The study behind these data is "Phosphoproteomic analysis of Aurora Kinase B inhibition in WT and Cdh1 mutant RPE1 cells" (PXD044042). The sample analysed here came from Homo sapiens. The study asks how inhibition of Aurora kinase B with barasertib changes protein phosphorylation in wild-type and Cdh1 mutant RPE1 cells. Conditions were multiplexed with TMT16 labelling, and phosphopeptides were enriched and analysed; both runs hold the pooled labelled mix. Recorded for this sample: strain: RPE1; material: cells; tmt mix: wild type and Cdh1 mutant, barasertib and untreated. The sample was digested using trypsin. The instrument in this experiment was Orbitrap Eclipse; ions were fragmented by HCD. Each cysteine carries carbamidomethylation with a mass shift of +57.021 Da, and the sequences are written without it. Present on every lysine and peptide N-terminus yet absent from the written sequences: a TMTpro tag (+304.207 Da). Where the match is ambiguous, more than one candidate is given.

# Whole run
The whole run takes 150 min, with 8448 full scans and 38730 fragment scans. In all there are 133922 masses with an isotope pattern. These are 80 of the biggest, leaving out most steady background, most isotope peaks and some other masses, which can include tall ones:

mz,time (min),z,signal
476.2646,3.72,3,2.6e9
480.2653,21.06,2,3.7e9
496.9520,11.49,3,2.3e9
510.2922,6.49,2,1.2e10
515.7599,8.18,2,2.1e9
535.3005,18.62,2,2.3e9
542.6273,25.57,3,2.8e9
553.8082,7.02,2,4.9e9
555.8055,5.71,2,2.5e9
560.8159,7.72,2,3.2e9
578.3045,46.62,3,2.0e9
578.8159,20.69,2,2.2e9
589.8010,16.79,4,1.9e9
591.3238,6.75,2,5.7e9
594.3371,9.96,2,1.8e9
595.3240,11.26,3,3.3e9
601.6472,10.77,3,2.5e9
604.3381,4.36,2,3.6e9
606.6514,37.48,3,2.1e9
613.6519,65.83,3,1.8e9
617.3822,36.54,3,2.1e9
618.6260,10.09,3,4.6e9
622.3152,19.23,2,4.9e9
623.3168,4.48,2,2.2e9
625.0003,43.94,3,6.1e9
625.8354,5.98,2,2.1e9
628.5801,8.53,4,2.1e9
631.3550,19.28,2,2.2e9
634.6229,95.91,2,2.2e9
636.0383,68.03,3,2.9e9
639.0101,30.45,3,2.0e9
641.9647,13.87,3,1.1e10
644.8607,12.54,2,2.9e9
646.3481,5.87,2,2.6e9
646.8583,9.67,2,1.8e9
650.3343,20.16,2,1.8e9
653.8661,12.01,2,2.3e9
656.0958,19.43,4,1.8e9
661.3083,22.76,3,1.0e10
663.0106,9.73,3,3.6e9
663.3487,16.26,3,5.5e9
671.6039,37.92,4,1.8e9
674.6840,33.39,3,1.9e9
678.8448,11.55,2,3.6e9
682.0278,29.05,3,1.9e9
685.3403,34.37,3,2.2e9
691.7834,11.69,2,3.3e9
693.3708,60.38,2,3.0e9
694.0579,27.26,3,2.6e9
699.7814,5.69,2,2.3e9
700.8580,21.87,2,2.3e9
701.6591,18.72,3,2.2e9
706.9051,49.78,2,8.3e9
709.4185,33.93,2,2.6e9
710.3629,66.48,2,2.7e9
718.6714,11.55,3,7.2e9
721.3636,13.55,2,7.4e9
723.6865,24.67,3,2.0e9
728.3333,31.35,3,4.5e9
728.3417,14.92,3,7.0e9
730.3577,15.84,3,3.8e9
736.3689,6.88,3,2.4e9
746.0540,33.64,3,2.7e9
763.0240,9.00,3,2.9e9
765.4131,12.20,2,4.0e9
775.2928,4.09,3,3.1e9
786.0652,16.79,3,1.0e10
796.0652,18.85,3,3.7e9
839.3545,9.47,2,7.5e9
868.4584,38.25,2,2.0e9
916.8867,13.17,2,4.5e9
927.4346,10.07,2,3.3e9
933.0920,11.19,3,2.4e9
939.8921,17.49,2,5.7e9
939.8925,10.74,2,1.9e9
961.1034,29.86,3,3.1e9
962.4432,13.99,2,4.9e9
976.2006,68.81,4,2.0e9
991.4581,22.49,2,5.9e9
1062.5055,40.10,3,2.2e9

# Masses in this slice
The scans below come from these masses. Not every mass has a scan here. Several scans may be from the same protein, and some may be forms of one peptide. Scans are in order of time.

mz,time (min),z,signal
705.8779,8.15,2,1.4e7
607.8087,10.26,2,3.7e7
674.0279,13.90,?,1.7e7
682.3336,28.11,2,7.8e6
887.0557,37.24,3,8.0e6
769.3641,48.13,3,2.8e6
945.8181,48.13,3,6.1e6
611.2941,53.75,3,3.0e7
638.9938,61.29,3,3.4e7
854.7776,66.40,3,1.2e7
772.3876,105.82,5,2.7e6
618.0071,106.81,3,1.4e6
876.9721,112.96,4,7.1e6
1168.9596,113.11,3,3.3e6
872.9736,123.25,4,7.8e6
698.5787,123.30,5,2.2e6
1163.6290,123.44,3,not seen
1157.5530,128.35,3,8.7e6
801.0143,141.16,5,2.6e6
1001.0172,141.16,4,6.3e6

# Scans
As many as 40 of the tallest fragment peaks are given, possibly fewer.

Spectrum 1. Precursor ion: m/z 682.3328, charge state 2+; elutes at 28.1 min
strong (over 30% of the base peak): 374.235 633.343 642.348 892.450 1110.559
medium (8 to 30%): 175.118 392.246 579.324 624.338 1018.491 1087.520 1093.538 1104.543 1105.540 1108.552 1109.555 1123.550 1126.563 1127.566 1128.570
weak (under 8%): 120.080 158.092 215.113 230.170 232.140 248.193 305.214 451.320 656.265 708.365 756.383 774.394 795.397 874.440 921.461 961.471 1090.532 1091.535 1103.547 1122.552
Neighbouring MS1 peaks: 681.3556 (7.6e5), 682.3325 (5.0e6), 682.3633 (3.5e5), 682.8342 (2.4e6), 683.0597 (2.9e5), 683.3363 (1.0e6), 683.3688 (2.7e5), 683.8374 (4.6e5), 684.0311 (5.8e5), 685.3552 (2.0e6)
Labelled peaks: 175.118 is y1 +R, 232.140 is y2 +G, 579.324 is y5 +SFI, 708.365 is y6 +E, 795.397 is y7 +S, 892.450 is y8 +P, 158.092 is y1-NH3, 215.113 is y2-NH3, 874.440 is y8-H2O, 774.394 is b5-H3PO4, 921.461 is b6-H3PO4, 633.343 is precursor-H3PO4 2+, 120.080 is F immonium, 305.214 is cleaved tag
Proposed peptides:
  S(+79.97)PSESFIGR (very strong, 99%)

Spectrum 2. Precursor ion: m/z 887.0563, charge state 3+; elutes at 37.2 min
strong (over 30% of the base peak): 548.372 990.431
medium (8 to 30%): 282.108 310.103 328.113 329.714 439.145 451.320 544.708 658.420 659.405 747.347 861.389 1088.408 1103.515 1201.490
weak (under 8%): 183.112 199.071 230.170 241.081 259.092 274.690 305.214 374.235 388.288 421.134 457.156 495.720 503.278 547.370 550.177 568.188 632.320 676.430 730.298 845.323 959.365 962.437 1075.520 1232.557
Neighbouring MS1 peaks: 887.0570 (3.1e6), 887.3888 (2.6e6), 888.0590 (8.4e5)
Labelled peaks: 451.320 is y1 +K, 548.372 is y2 +P, 274.690 is y2 2+, 676.430 is y3 +Q, 730.298 is b3 +S(+79.97)EE, 845.323 is b4 +D, 959.365 is b5 +N, 1088.408 is b6 +E, 1201.490 is b7 +I, 658.420 is y3-H2O, 659.405 is y3-NH3, 503.278 is b2-H3PO4, 632.320 is b3-H3PO4, 747.347 is b4-H3PO4, 861.389 is b5-H3PO4, 990.431 is b6-H3PO4, 1103.515 is b7-H3PO4, 1232.557 is b8-H3PO4, 241.081 is int. EE-H2O, 259.092 is int. EE, 305.214 is cleaved tag
Proposed peptides:
  S(+79.97)EEDNEIES(+79.97)EEEVQPK (very strong, 99%)

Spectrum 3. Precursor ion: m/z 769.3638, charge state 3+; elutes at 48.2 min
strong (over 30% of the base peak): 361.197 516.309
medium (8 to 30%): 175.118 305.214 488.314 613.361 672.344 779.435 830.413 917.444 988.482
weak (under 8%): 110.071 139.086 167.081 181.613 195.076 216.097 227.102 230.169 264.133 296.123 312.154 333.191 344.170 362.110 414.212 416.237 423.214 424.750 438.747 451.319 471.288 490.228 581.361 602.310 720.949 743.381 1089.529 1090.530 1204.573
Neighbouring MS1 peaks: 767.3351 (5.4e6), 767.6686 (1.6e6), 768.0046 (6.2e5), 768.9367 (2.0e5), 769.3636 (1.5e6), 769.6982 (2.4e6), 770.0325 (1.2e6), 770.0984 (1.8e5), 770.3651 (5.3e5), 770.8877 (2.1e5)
Labelled peaks: 175.118 is y1 +R, 361.197 is y2 +W, 672.344 is y5 +PVD, 743.381 is y6 +A, 830.413 is y7 +S, 917.444 is y8 +S, 988.482 is y9 +A, 1089.529 is y10 +T, 516.309 is b2 +PN, 613.361 is b3 +P, 344.170 is y2-NH3, 779.435 is b5-H3PO4, 488.314 is a2, 216.097 is int. NT, 227.102 is int. PE, 312.154 is int. PVD, 362.110 is int. PPS(+79.97), 305.214 is cleaved tag, 1090.530 is y10 13C
Proposed peptides:
  PNPPS(+79.97)PENTASSAPVDWR (very strong, 99%)

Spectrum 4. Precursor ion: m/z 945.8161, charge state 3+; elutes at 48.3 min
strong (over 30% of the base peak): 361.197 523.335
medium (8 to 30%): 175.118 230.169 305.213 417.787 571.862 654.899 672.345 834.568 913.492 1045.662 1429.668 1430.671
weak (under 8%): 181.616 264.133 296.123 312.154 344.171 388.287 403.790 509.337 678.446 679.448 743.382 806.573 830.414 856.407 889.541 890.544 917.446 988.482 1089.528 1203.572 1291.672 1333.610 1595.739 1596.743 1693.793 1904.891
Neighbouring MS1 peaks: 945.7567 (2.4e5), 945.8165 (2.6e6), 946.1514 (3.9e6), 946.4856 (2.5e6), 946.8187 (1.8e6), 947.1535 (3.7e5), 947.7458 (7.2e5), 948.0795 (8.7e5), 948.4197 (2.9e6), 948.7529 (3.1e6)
Compared with scan 3, this peptide measures about 529.36 Da heavier. The peaks in common include that scan's y1, y2, y5, y6, y7, y8, y9 and y10. Shifted by that mass: that scan's b2 to 1045.662 (b4 here).
Labelled peaks: 175.118 is y1 +R, 361.197 is y2 +W, 672.345 is y5 +PVD, 743.382 is y6 +A, 830.414 is y7 +S, 917.446 is y8 +S, 988.482 is y9 +A, 1089.528 is y10 +T, 1203.572 is y11 +N, 1429.668 is y13 +PE, 834.568 is b2 +PK, 417.787 is b2 2+, 1045.662 is b4 +PN, 523.335 is b4 2+, 571.862 is b5 2+ +P, 344.171 is y2-NH3, 1595.739 is y15-H3PO4, 654.899 is b7-H3PO4 2+, 806.573 is a2, 312.154 is int. PVD, 305.213 is cleaved tag, 1430.671 is y13 13C, 1596.743 is y15-H3PO4 13C
Proposed peptides:
  PKPNPPS(+79.97)PENTASSAPVDWR (very strong, 99%)

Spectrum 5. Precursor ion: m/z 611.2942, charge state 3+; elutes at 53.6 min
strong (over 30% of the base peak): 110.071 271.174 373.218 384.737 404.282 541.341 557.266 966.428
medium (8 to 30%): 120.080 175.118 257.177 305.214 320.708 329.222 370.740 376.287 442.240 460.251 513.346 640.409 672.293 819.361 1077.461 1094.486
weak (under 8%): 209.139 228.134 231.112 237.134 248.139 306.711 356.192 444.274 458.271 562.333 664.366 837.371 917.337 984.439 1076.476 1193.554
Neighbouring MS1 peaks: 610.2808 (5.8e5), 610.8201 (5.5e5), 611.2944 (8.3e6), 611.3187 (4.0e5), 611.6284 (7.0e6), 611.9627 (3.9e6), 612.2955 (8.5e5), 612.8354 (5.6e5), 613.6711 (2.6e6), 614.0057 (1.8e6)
Labelled peaks: 175.118 is y1 +R, 373.218 is y3 +PT, 917.337 is y7, 404.282 is b1 +V, 541.341 is b2 +H, 271.174 is b2 2+, 640.409 is b3 +V, 320.708 is b3 2+, 384.737 is b4 2+ +Q, 458.271 is b5 2+ +F, 356.192 is y3-NH3, 442.240 is y4-H3PO4, 557.266 is y5-H3PO4, 672.293 is y6-H3PO4, 819.361 is y7-H3PO4, 966.428 is y8-H3PO4, 1094.486 is y9-H3PO4, 1193.554 is y10-H3PO4, 376.287 is a1, 513.346 is a2, 209.139 is int. HV-CO, 228.134 is int. VQ, 237.134 is int. HV, 110.071 is H immonium, 120.080 is F immonium, 305.214 is cleaved tag
Proposed peptides:
  VHVQFFDDS(+79.97)PTR (very strong, 99%)

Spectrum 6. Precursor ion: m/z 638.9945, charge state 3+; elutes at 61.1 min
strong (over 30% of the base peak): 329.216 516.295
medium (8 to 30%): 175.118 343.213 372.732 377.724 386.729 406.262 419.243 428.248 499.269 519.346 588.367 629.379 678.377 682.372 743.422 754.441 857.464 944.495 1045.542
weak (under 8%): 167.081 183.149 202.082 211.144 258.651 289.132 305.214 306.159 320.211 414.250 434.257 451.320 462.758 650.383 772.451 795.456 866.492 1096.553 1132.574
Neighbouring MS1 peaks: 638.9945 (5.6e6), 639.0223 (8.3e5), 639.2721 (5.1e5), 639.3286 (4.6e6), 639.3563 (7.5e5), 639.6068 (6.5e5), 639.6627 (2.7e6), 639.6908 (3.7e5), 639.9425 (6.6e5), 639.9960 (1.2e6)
Labelled peaks: 175.118 is y1 +R, 306.159 is y2 +M, 419.243 is y3 +L, 516.295 is y4 +P, 258.651 is y4 2+, 629.379 is y5 +I, 743.422 is y6 +N, 857.464 is y7 +N, 944.495 is y8 +S, 1045.542 is y9 +T, 1132.574 is y10 +S, 406.262 is b1 +T, 519.346 is b2 +I, 289.132 is y2-NH3, 499.269 is y4-NH3, 588.367 is b3-H3PO4, 772.451 is b5-H3PO4, 183.149 is int. IP-CO, 202.082 is int. SN, 211.144 is int. IP, 305.214 is cleaved tag
Proposed peptides:
  TIS(+79.97)PSTSNNIPLMR (very strong, 99%)

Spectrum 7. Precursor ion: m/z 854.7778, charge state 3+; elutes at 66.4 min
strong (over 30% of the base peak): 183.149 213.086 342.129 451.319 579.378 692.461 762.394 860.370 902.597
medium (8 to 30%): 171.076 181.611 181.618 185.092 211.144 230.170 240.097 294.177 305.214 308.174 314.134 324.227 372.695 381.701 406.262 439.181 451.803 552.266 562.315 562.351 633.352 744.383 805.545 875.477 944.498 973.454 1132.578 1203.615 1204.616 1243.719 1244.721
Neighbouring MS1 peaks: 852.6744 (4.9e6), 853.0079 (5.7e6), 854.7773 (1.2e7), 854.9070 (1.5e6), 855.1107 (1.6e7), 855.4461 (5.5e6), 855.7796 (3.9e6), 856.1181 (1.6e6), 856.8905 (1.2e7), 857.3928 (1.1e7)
Labelled peaks: 451.319 is y1 +K, 579.378 is y2 +Q, 692.461 is y3 +L, 805.545 is y4 +L, 902.597 is y5 +P, 451.803 is y5 2+, 1243.719 is y8 +PDE, 406.262 is b1 +T, 860.370 is b5, 973.454 is b6 +L, 562.351 is y2-NH3, 562.315 is b3-H3PO4, 633.352 is b4-H3PO4, 762.394 is b5-H3PO4, 875.477 is b6-H3PO4, 183.149 is int. PL-CO, 185.092 is int. PD-CO, 211.144 is int. PL, 213.086 is int. PD, 324.227 is int. PLL, 342.129 is int. PDE, 439.181 is int. PDEP, 552.266 is int. PDEPL, 305.214 is cleaved tag, 1244.721 is y8 13C
Proposed peptides:
  TSS(+79.97)AELSTSAPDEPLLQK (weak, 55%)
  TS(+79.97)SAELSTSAPDEPLLQK (weak, 40%)
The fragments leave the site open.

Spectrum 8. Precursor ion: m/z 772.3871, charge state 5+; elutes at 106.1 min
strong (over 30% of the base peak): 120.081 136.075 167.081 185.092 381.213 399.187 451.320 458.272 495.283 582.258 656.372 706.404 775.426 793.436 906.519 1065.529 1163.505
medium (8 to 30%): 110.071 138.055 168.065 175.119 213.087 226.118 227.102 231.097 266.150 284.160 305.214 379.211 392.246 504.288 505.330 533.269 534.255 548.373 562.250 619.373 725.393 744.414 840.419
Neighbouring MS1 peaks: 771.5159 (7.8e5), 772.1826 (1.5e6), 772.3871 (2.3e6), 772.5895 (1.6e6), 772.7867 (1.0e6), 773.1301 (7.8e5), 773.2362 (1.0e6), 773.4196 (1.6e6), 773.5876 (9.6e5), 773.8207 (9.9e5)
Labelled peaks: 175.119 is y1 +R, 458.272 is y4 +PSV, 656.372 is y6 +PT, 1163.505 is y10, 582.258 is y10 2+, 392.246 is b1 +S, 505.330 is b2 +L, 619.373 is b4 +GG, 706.404 is b5 +S, 793.436 is b6 +S, 906.519 is b7 +L, 725.393 is y7-H3PO4, 840.419 is y8-H3PO4, 1065.529 is y10-H3PO4, 533.269 is y10-H3PO4 2+, 775.426 is b6-H2O, 167.081 is int. PS-H2O, 185.092 is int. PS, 213.087 is int. TE-H2O, 226.118 is int. PQ, 231.097 is int. TE, 266.150 is int. PSV-H2O, 284.160 is int. PSV, 399.187 is int. PSVD, 562.250 is int. PSVDY, 136.075 is Y immonium, 305.214 is cleaved tag
Proposed peptides:
  SLGGSSLTETEAAPSLTLPSVDYIPQDS(+79.97)PTPSVR with an M+1 precursor (strong, 90%)

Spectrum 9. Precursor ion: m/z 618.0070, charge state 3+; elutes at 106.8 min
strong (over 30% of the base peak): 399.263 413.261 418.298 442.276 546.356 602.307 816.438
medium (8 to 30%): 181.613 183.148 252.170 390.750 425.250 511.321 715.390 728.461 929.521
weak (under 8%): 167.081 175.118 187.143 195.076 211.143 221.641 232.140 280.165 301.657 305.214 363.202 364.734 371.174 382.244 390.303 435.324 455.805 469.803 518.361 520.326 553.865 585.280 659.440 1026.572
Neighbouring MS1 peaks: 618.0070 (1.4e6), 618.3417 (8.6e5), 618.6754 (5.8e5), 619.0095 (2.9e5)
Labelled peaks: 175.118 is y1 +R, 232.140 is y2 +G, 442.276 is y4 +PL, 221.641 is y4 2+, 602.307 is y5 +C, 301.657 is y5 2+, 715.390 is y6 +L, 816.438 is y7 +T, 929.521 is y8 +L, 1026.572 is y9 +P, 418.298 is b1 +L, 546.356 is b2 +Q, 659.440 is b3 +L, 425.250 is y4-NH3, 585.280 is y5-NH3, 728.461 is b4-H3PO4, 390.303 is a1, 518.361 is a2, 183.148 is int. PL-CO, 211.143 is int. PL, 371.174 is int. LCP, 305.214 is cleaved tag
Proposed peptides:
  LQLS(+79.97)PLTLCPLGR (very strong, 99%)

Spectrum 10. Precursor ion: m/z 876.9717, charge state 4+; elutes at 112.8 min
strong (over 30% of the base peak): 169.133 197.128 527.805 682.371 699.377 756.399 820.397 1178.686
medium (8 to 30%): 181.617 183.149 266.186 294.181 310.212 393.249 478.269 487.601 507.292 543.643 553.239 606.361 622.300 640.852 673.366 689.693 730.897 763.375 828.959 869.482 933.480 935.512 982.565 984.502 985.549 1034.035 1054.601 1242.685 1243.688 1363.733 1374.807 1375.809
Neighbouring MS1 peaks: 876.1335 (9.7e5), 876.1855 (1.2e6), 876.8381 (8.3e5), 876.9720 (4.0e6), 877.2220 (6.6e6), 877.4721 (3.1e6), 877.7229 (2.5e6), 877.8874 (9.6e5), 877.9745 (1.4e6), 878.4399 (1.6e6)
Labelled peaks: 553.239 is y5, 763.375 is y7 +PI, 820.397 is y8 +G, 933.480 is y9 +I, 1242.685 is y12 +PVL, 622.300 is b3 +DSD, 1054.601 is b4 +K, 527.805 is b4 2+, 640.852 is b6 2+ +PE, 984.502 is b12 2+, 1034.035 is b13 2+ +V, 699.377 is y7-CH4SO, 756.399 is y8-CH4SO, 869.482 is y9-CH4SO, 982.565 is y10-CH4SO, 1178.686 is y12-CH4SO, 1374.807 is y14-CH4SO, 1363.733 is b7-H3PO4, 682.371 is b7-H3PO4 2+, 730.897 is b8-H3PO4 2+, 828.959 is b10-H3PO4 2+, 935.512 is b12-H3PO4 2+, 169.133 is int. PV-CO, 197.128 is int. PV, 294.181 is int. PPV, 310.212 is int. PVL, 393.249 is int. PPVV, 507.292 is int. PPVVN, 606.361 is int. PPVVNV, 1243.688 is y12 13C, 1375.809 is y14-CH4SO 13C
Proposed peptides:
  DSDKPET(+79.97)PPVVNVPVPVLIGPISGM(+15.99)SR (very strong, 99%)

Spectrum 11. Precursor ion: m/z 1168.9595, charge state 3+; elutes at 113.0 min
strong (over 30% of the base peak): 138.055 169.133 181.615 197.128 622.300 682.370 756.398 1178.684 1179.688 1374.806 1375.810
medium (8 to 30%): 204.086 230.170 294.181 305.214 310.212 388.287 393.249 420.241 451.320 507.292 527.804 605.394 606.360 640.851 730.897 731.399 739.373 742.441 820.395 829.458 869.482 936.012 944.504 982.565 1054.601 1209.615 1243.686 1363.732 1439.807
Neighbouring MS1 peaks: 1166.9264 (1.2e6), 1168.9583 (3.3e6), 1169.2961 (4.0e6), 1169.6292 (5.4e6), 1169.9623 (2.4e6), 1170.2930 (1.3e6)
The same neutral mass as scan 10, at another charge and at about the same time. Recurring here: scan 10's b3, b4, b4 2+, b6 2+ and y8.
Labelled peaks: 820.395 is y8, 420.241 is b1 +D, 622.300 is b3 +SD, 1054.601 is b4 +K, 527.804 is b4 2+, 640.851 is b6 2+ +PE, 756.398 is y8-CH4SO, 869.482 is y9-CH4SO, 982.565 is y10-CH4SO, 1178.684 is y12-CH4SO, 1374.806 is y14-CH4SO, 1363.732 is b7-H3PO4, 682.370 is b7-H3PO4 2+, 730.897 is b8-H3PO4 2+, 294.181 is int. PPV, 310.212 is int. PVL, 393.249 is int. PPVV, 507.292 is int. PPVVN, 606.360 is int. PPVVNV, 305.214 is cleaved tag, 731.399 is b8-H3PO4 2+ 13C, 1179.688 is y12-CH4SO 13C, 1375.810 is y14-CH4SO 13C
Proposed peptides:
  DSDKPET(+79.97)PPVVNVPVPVLIGPISGM(+15.99)SR (strong, 90%)

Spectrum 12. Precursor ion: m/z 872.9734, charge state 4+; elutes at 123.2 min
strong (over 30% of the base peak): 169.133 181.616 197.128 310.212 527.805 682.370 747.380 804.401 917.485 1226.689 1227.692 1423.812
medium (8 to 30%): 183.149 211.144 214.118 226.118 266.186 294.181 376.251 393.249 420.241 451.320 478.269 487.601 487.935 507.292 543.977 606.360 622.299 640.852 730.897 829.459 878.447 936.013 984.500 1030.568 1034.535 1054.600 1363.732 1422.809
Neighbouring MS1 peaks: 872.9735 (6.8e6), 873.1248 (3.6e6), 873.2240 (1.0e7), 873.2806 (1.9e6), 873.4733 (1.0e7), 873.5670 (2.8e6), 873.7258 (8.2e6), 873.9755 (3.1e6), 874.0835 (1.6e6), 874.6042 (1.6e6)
Against scan 11, the neutral mass is about 15.99 Da lighter. The peaks in common include scan 11's b1, b3, b4, b4 2+ and b6 2+. Moved by the same mass: scan 11's y8 to 804.401.
Labelled peaks: 747.380 is y7, 804.401 is y8 +G, 917.485 is y9 +I, 1030.568 is y10 +L, 1226.689 is y12 +PV, 1422.809 is y14 +PV, 420.241 is b1 +D, 622.299 is b3 +SD, 1054.600 is b4 +K, 527.805 is b4 2+, 640.852 is b6 2+ +PE, 984.500 is b12 2+, 1363.732 is b7-H3PO4, 682.370 is b7-H3PO4 2+, 730.897 is b8-H3PO4 2+, 169.133 is int. PV-CO, 183.149 is int. PI-CO, 197.128 is int. PV, 211.144 is int. PI, 214.118 is int. VN, 294.181 is int. PPV, 310.212 is int. PVL, 393.249 is int. PPVV, 507.292 is int. PPVVN, 606.360 is int. PPVVNV, 1227.692 is y12 13C
Proposed peptides:
  DSDKPET(+79.97)PPVVNVPVPVLIGPISGMSR (very strong, 99%)

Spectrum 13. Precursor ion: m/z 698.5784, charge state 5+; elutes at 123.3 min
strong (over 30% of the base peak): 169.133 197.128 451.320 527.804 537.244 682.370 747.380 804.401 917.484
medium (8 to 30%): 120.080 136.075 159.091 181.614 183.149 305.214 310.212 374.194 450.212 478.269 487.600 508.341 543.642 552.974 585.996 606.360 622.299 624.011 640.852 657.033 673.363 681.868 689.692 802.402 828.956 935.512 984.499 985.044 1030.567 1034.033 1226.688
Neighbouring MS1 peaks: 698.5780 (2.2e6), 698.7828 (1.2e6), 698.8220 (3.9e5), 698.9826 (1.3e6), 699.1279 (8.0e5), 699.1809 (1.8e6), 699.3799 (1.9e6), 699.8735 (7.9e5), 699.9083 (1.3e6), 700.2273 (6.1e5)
The same neutral mass as scan 12, in a different charge state and at about the same time. The peaks in common include scan 12's b4 2+, b6 2+, b12 2+, y7, y8, y9, y10 and y12.
Labelled peaks: 450.212 is y4, 537.244 is y5 +S, 747.380 is y7 +PI, 374.194 is y7 2+, 804.401 is y8 +G, 917.484 is y9 +I, 1030.567 is y10 +L, 1226.688 is y12 +PV, 622.299 is b3 +DSD, 527.804 is b4 2+ +K, 640.852 is b6 2+ +PE, 984.499 is b12 2+, 1034.033 is b13 2+ +V, 682.370 is b7-H3PO4 2+, 828.956 is b10-H3PO4 2+, 935.512 is b12-H3PO4 2+, 985.044 is b13-H3PO4 2+, 169.133 is int. PV-CO, 197.128 is int. PV, 310.212 is int. PVL, 606.360 is int. PPVVNV, 305.214 is cleaved tag
Proposed peptides:
  DSDKPET(+79.97)PPVVNVPVPVLIGPISGMSR (very strong, 99%)

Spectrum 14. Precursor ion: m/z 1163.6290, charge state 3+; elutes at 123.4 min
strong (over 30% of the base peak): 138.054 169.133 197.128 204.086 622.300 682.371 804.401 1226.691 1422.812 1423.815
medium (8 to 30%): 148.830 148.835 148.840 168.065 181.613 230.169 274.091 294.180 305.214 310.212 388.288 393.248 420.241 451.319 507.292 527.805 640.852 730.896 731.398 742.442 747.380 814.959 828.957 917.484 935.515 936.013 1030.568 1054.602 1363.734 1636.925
Same neutral mass as scan 12, in a different charge state and at about the same time. Recurring here: scan 12's b4 2+, b6 2+, y7, y8, y9, y10, y12 and y14.
Labelled peaks: 747.380 is y7, 804.401 is y8 +G, 917.484 is y9 +I, 1030.568 is y10 +L, 1226.691 is y12 +PV, 1422.812 is y14 +PV, 420.241 is b1 +D, 622.300 is b3 +SD, 1054.602 is b4 +K, 527.805 is b4 2+, 640.852 is b6 2+ +PE, 1363.734 is b7-H3PO4, 682.371 is b7-H3PO4 2+, 730.896 is b8-H3PO4 2+, 828.957 is b10-H3PO4 2+, 935.515 is b12-H3PO4 2+, 169.133 is int. PV-CO, 197.128 is int. PV, 294.180 is int. PPV, 310.212 is int. PVL, 393.248 is int. PPVV, 507.292 is int. PPVVN, 305.214 is cleaved tag, 731.398 is b8-H3PO4 2+ 13C, 936.013 is b12-H3PO4 2+ 13C, 1423.815 is y14 13C
Proposed peptides:
  DSDKPET(+79.97)PPVVNVPVPVLIGPISGMSR (very strong, 99%)

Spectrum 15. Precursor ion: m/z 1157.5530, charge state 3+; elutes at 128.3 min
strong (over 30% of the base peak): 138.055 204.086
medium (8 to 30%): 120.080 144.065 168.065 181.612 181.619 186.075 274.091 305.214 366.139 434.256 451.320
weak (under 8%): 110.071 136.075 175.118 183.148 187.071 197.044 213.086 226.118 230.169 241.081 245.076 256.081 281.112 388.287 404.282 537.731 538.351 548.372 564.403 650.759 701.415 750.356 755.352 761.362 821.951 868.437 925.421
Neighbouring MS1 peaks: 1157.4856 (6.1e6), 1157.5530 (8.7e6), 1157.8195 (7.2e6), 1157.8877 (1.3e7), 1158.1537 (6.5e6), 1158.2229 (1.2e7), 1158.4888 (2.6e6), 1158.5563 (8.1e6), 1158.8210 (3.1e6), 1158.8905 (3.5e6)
Labelled peaks: no assignments
Proposed peptides: none found

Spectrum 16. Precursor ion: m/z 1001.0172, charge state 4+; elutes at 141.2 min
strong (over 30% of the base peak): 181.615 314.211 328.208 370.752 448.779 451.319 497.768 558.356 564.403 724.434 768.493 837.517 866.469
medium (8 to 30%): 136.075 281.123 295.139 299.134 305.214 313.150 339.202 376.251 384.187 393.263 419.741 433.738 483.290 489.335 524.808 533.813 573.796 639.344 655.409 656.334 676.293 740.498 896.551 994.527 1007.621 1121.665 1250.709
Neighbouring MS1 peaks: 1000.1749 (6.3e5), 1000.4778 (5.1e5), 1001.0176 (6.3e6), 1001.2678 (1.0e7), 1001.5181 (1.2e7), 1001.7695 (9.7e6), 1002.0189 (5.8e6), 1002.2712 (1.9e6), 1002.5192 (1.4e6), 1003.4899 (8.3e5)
Labelled peaks: 451.319 is y1 +K, 564.403 is y2 +L, 724.434 is y3 +C, 837.517 is y4 +I, 1007.621 is y6 +GL, 1121.665 is y7 +N, 1250.709 is y8 +E, 376.251 is b1 +A, 489.335 is b2 +L, 656.334 is b3 +S(+79.97), 866.469 is b5 +PL, 994.527 is b6 +Q, 558.356 is b3-H3PO4, 655.409 is b4-H3PO4, 768.493 is b5-H3PO4, 896.551 is b6-H3PO4, 295.139 is int. PSQ-H2O, 313.150 is int. PSQ, 339.202 is int. PLQ, 384.187 is int. PSQA, 676.293 is int. PSQAYE, 136.075 is Y immonium, 305.214 is cleaved tag
Proposed peptides:
  ALS(+79.97)PLQSTLSSAASPSQAYETYIENGLICLK (strong, 90%)

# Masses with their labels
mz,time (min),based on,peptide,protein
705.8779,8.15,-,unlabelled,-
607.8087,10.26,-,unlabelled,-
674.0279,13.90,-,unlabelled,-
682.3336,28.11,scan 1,S(+79.97)PSESFIGR,PRKD1
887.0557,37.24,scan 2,S(+79.97)EEDNEIES(+79.97)EEEVQPK,MSH6
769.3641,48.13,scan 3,PNPPS(+79.97)PENTASSAPVDWR,C6orf132
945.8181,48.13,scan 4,PKPNPPS(+79.97)PENTASSAPVDWR,C6orf132
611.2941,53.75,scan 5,VHVQFFDDS(+79.97)PTR,MSH6
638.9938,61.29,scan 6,TIS(+79.97)PSTSNNIPLMR,PRKD1 (or a close relative)
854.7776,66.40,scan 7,TSS(+79.97)AELSTSAPDEPLLQK (site uncertain),PRKD1
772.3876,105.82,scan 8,SLGGSSLTETEAAPSLTLPSVDYIPQDS(+79.97)PTPSVR with an M+1 precursor,C6orf132
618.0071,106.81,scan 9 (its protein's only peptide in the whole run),LQLS(+79.97)PLTLCPLGR,HIVEP3 (rests on one peptide)
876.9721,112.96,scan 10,DSDKPET(+79.97)PPVVNVPVPVLIGPISGM(+15.99)SR,MON2
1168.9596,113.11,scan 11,DSDKPET(+79.97)PPVVNVPVPVLIGPISGM(+15.99)SR,MON2
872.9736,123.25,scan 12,DSDKPET(+79.97)PPVVNVPVPVLIGPISGMSR,MON2
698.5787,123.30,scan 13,DSDKPET(+79.97)PPVVNVPVPVLIGPISGMSR,MON2
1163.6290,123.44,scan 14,DSDKPET(+79.97)PPVVNVPVPVLIGPISGMSR,MON2
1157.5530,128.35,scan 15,unlabelled,-
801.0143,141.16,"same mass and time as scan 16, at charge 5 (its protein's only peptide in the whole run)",ALS(+79.97)PLQSTLSSAASPSQAYETYIENGLICLK,CAPRIN2 (rests on one peptide)
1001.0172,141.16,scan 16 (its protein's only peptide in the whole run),ALS(+79.97)PLQSTLSSAASPSQAYETYIENGLICLK,CAPRIN2 (rests on one peptide)

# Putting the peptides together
- Scans 1, 6 and 7: 3 peptides of Serine/threonine-protein kinase D1 (PRKD1, Q15139). These scans cover residues 217-243 and 395-408 of its 912 residues. 1 of the peptides could also come from a close relative.
- Scans 2 and 5: 2 peptides of DNA mismatch repair protein Msh6 (MSH6, P52701). These scans cover residues 129-140 and 219-234 of its 1360 residues.
- Scans 3, 4 and 8: 3 peptides of Uncharacterized protein C6orf132 (C6orf132, Q5T0Z8). These scans cover residues 443-462 and 531-564 of its 1188 residues.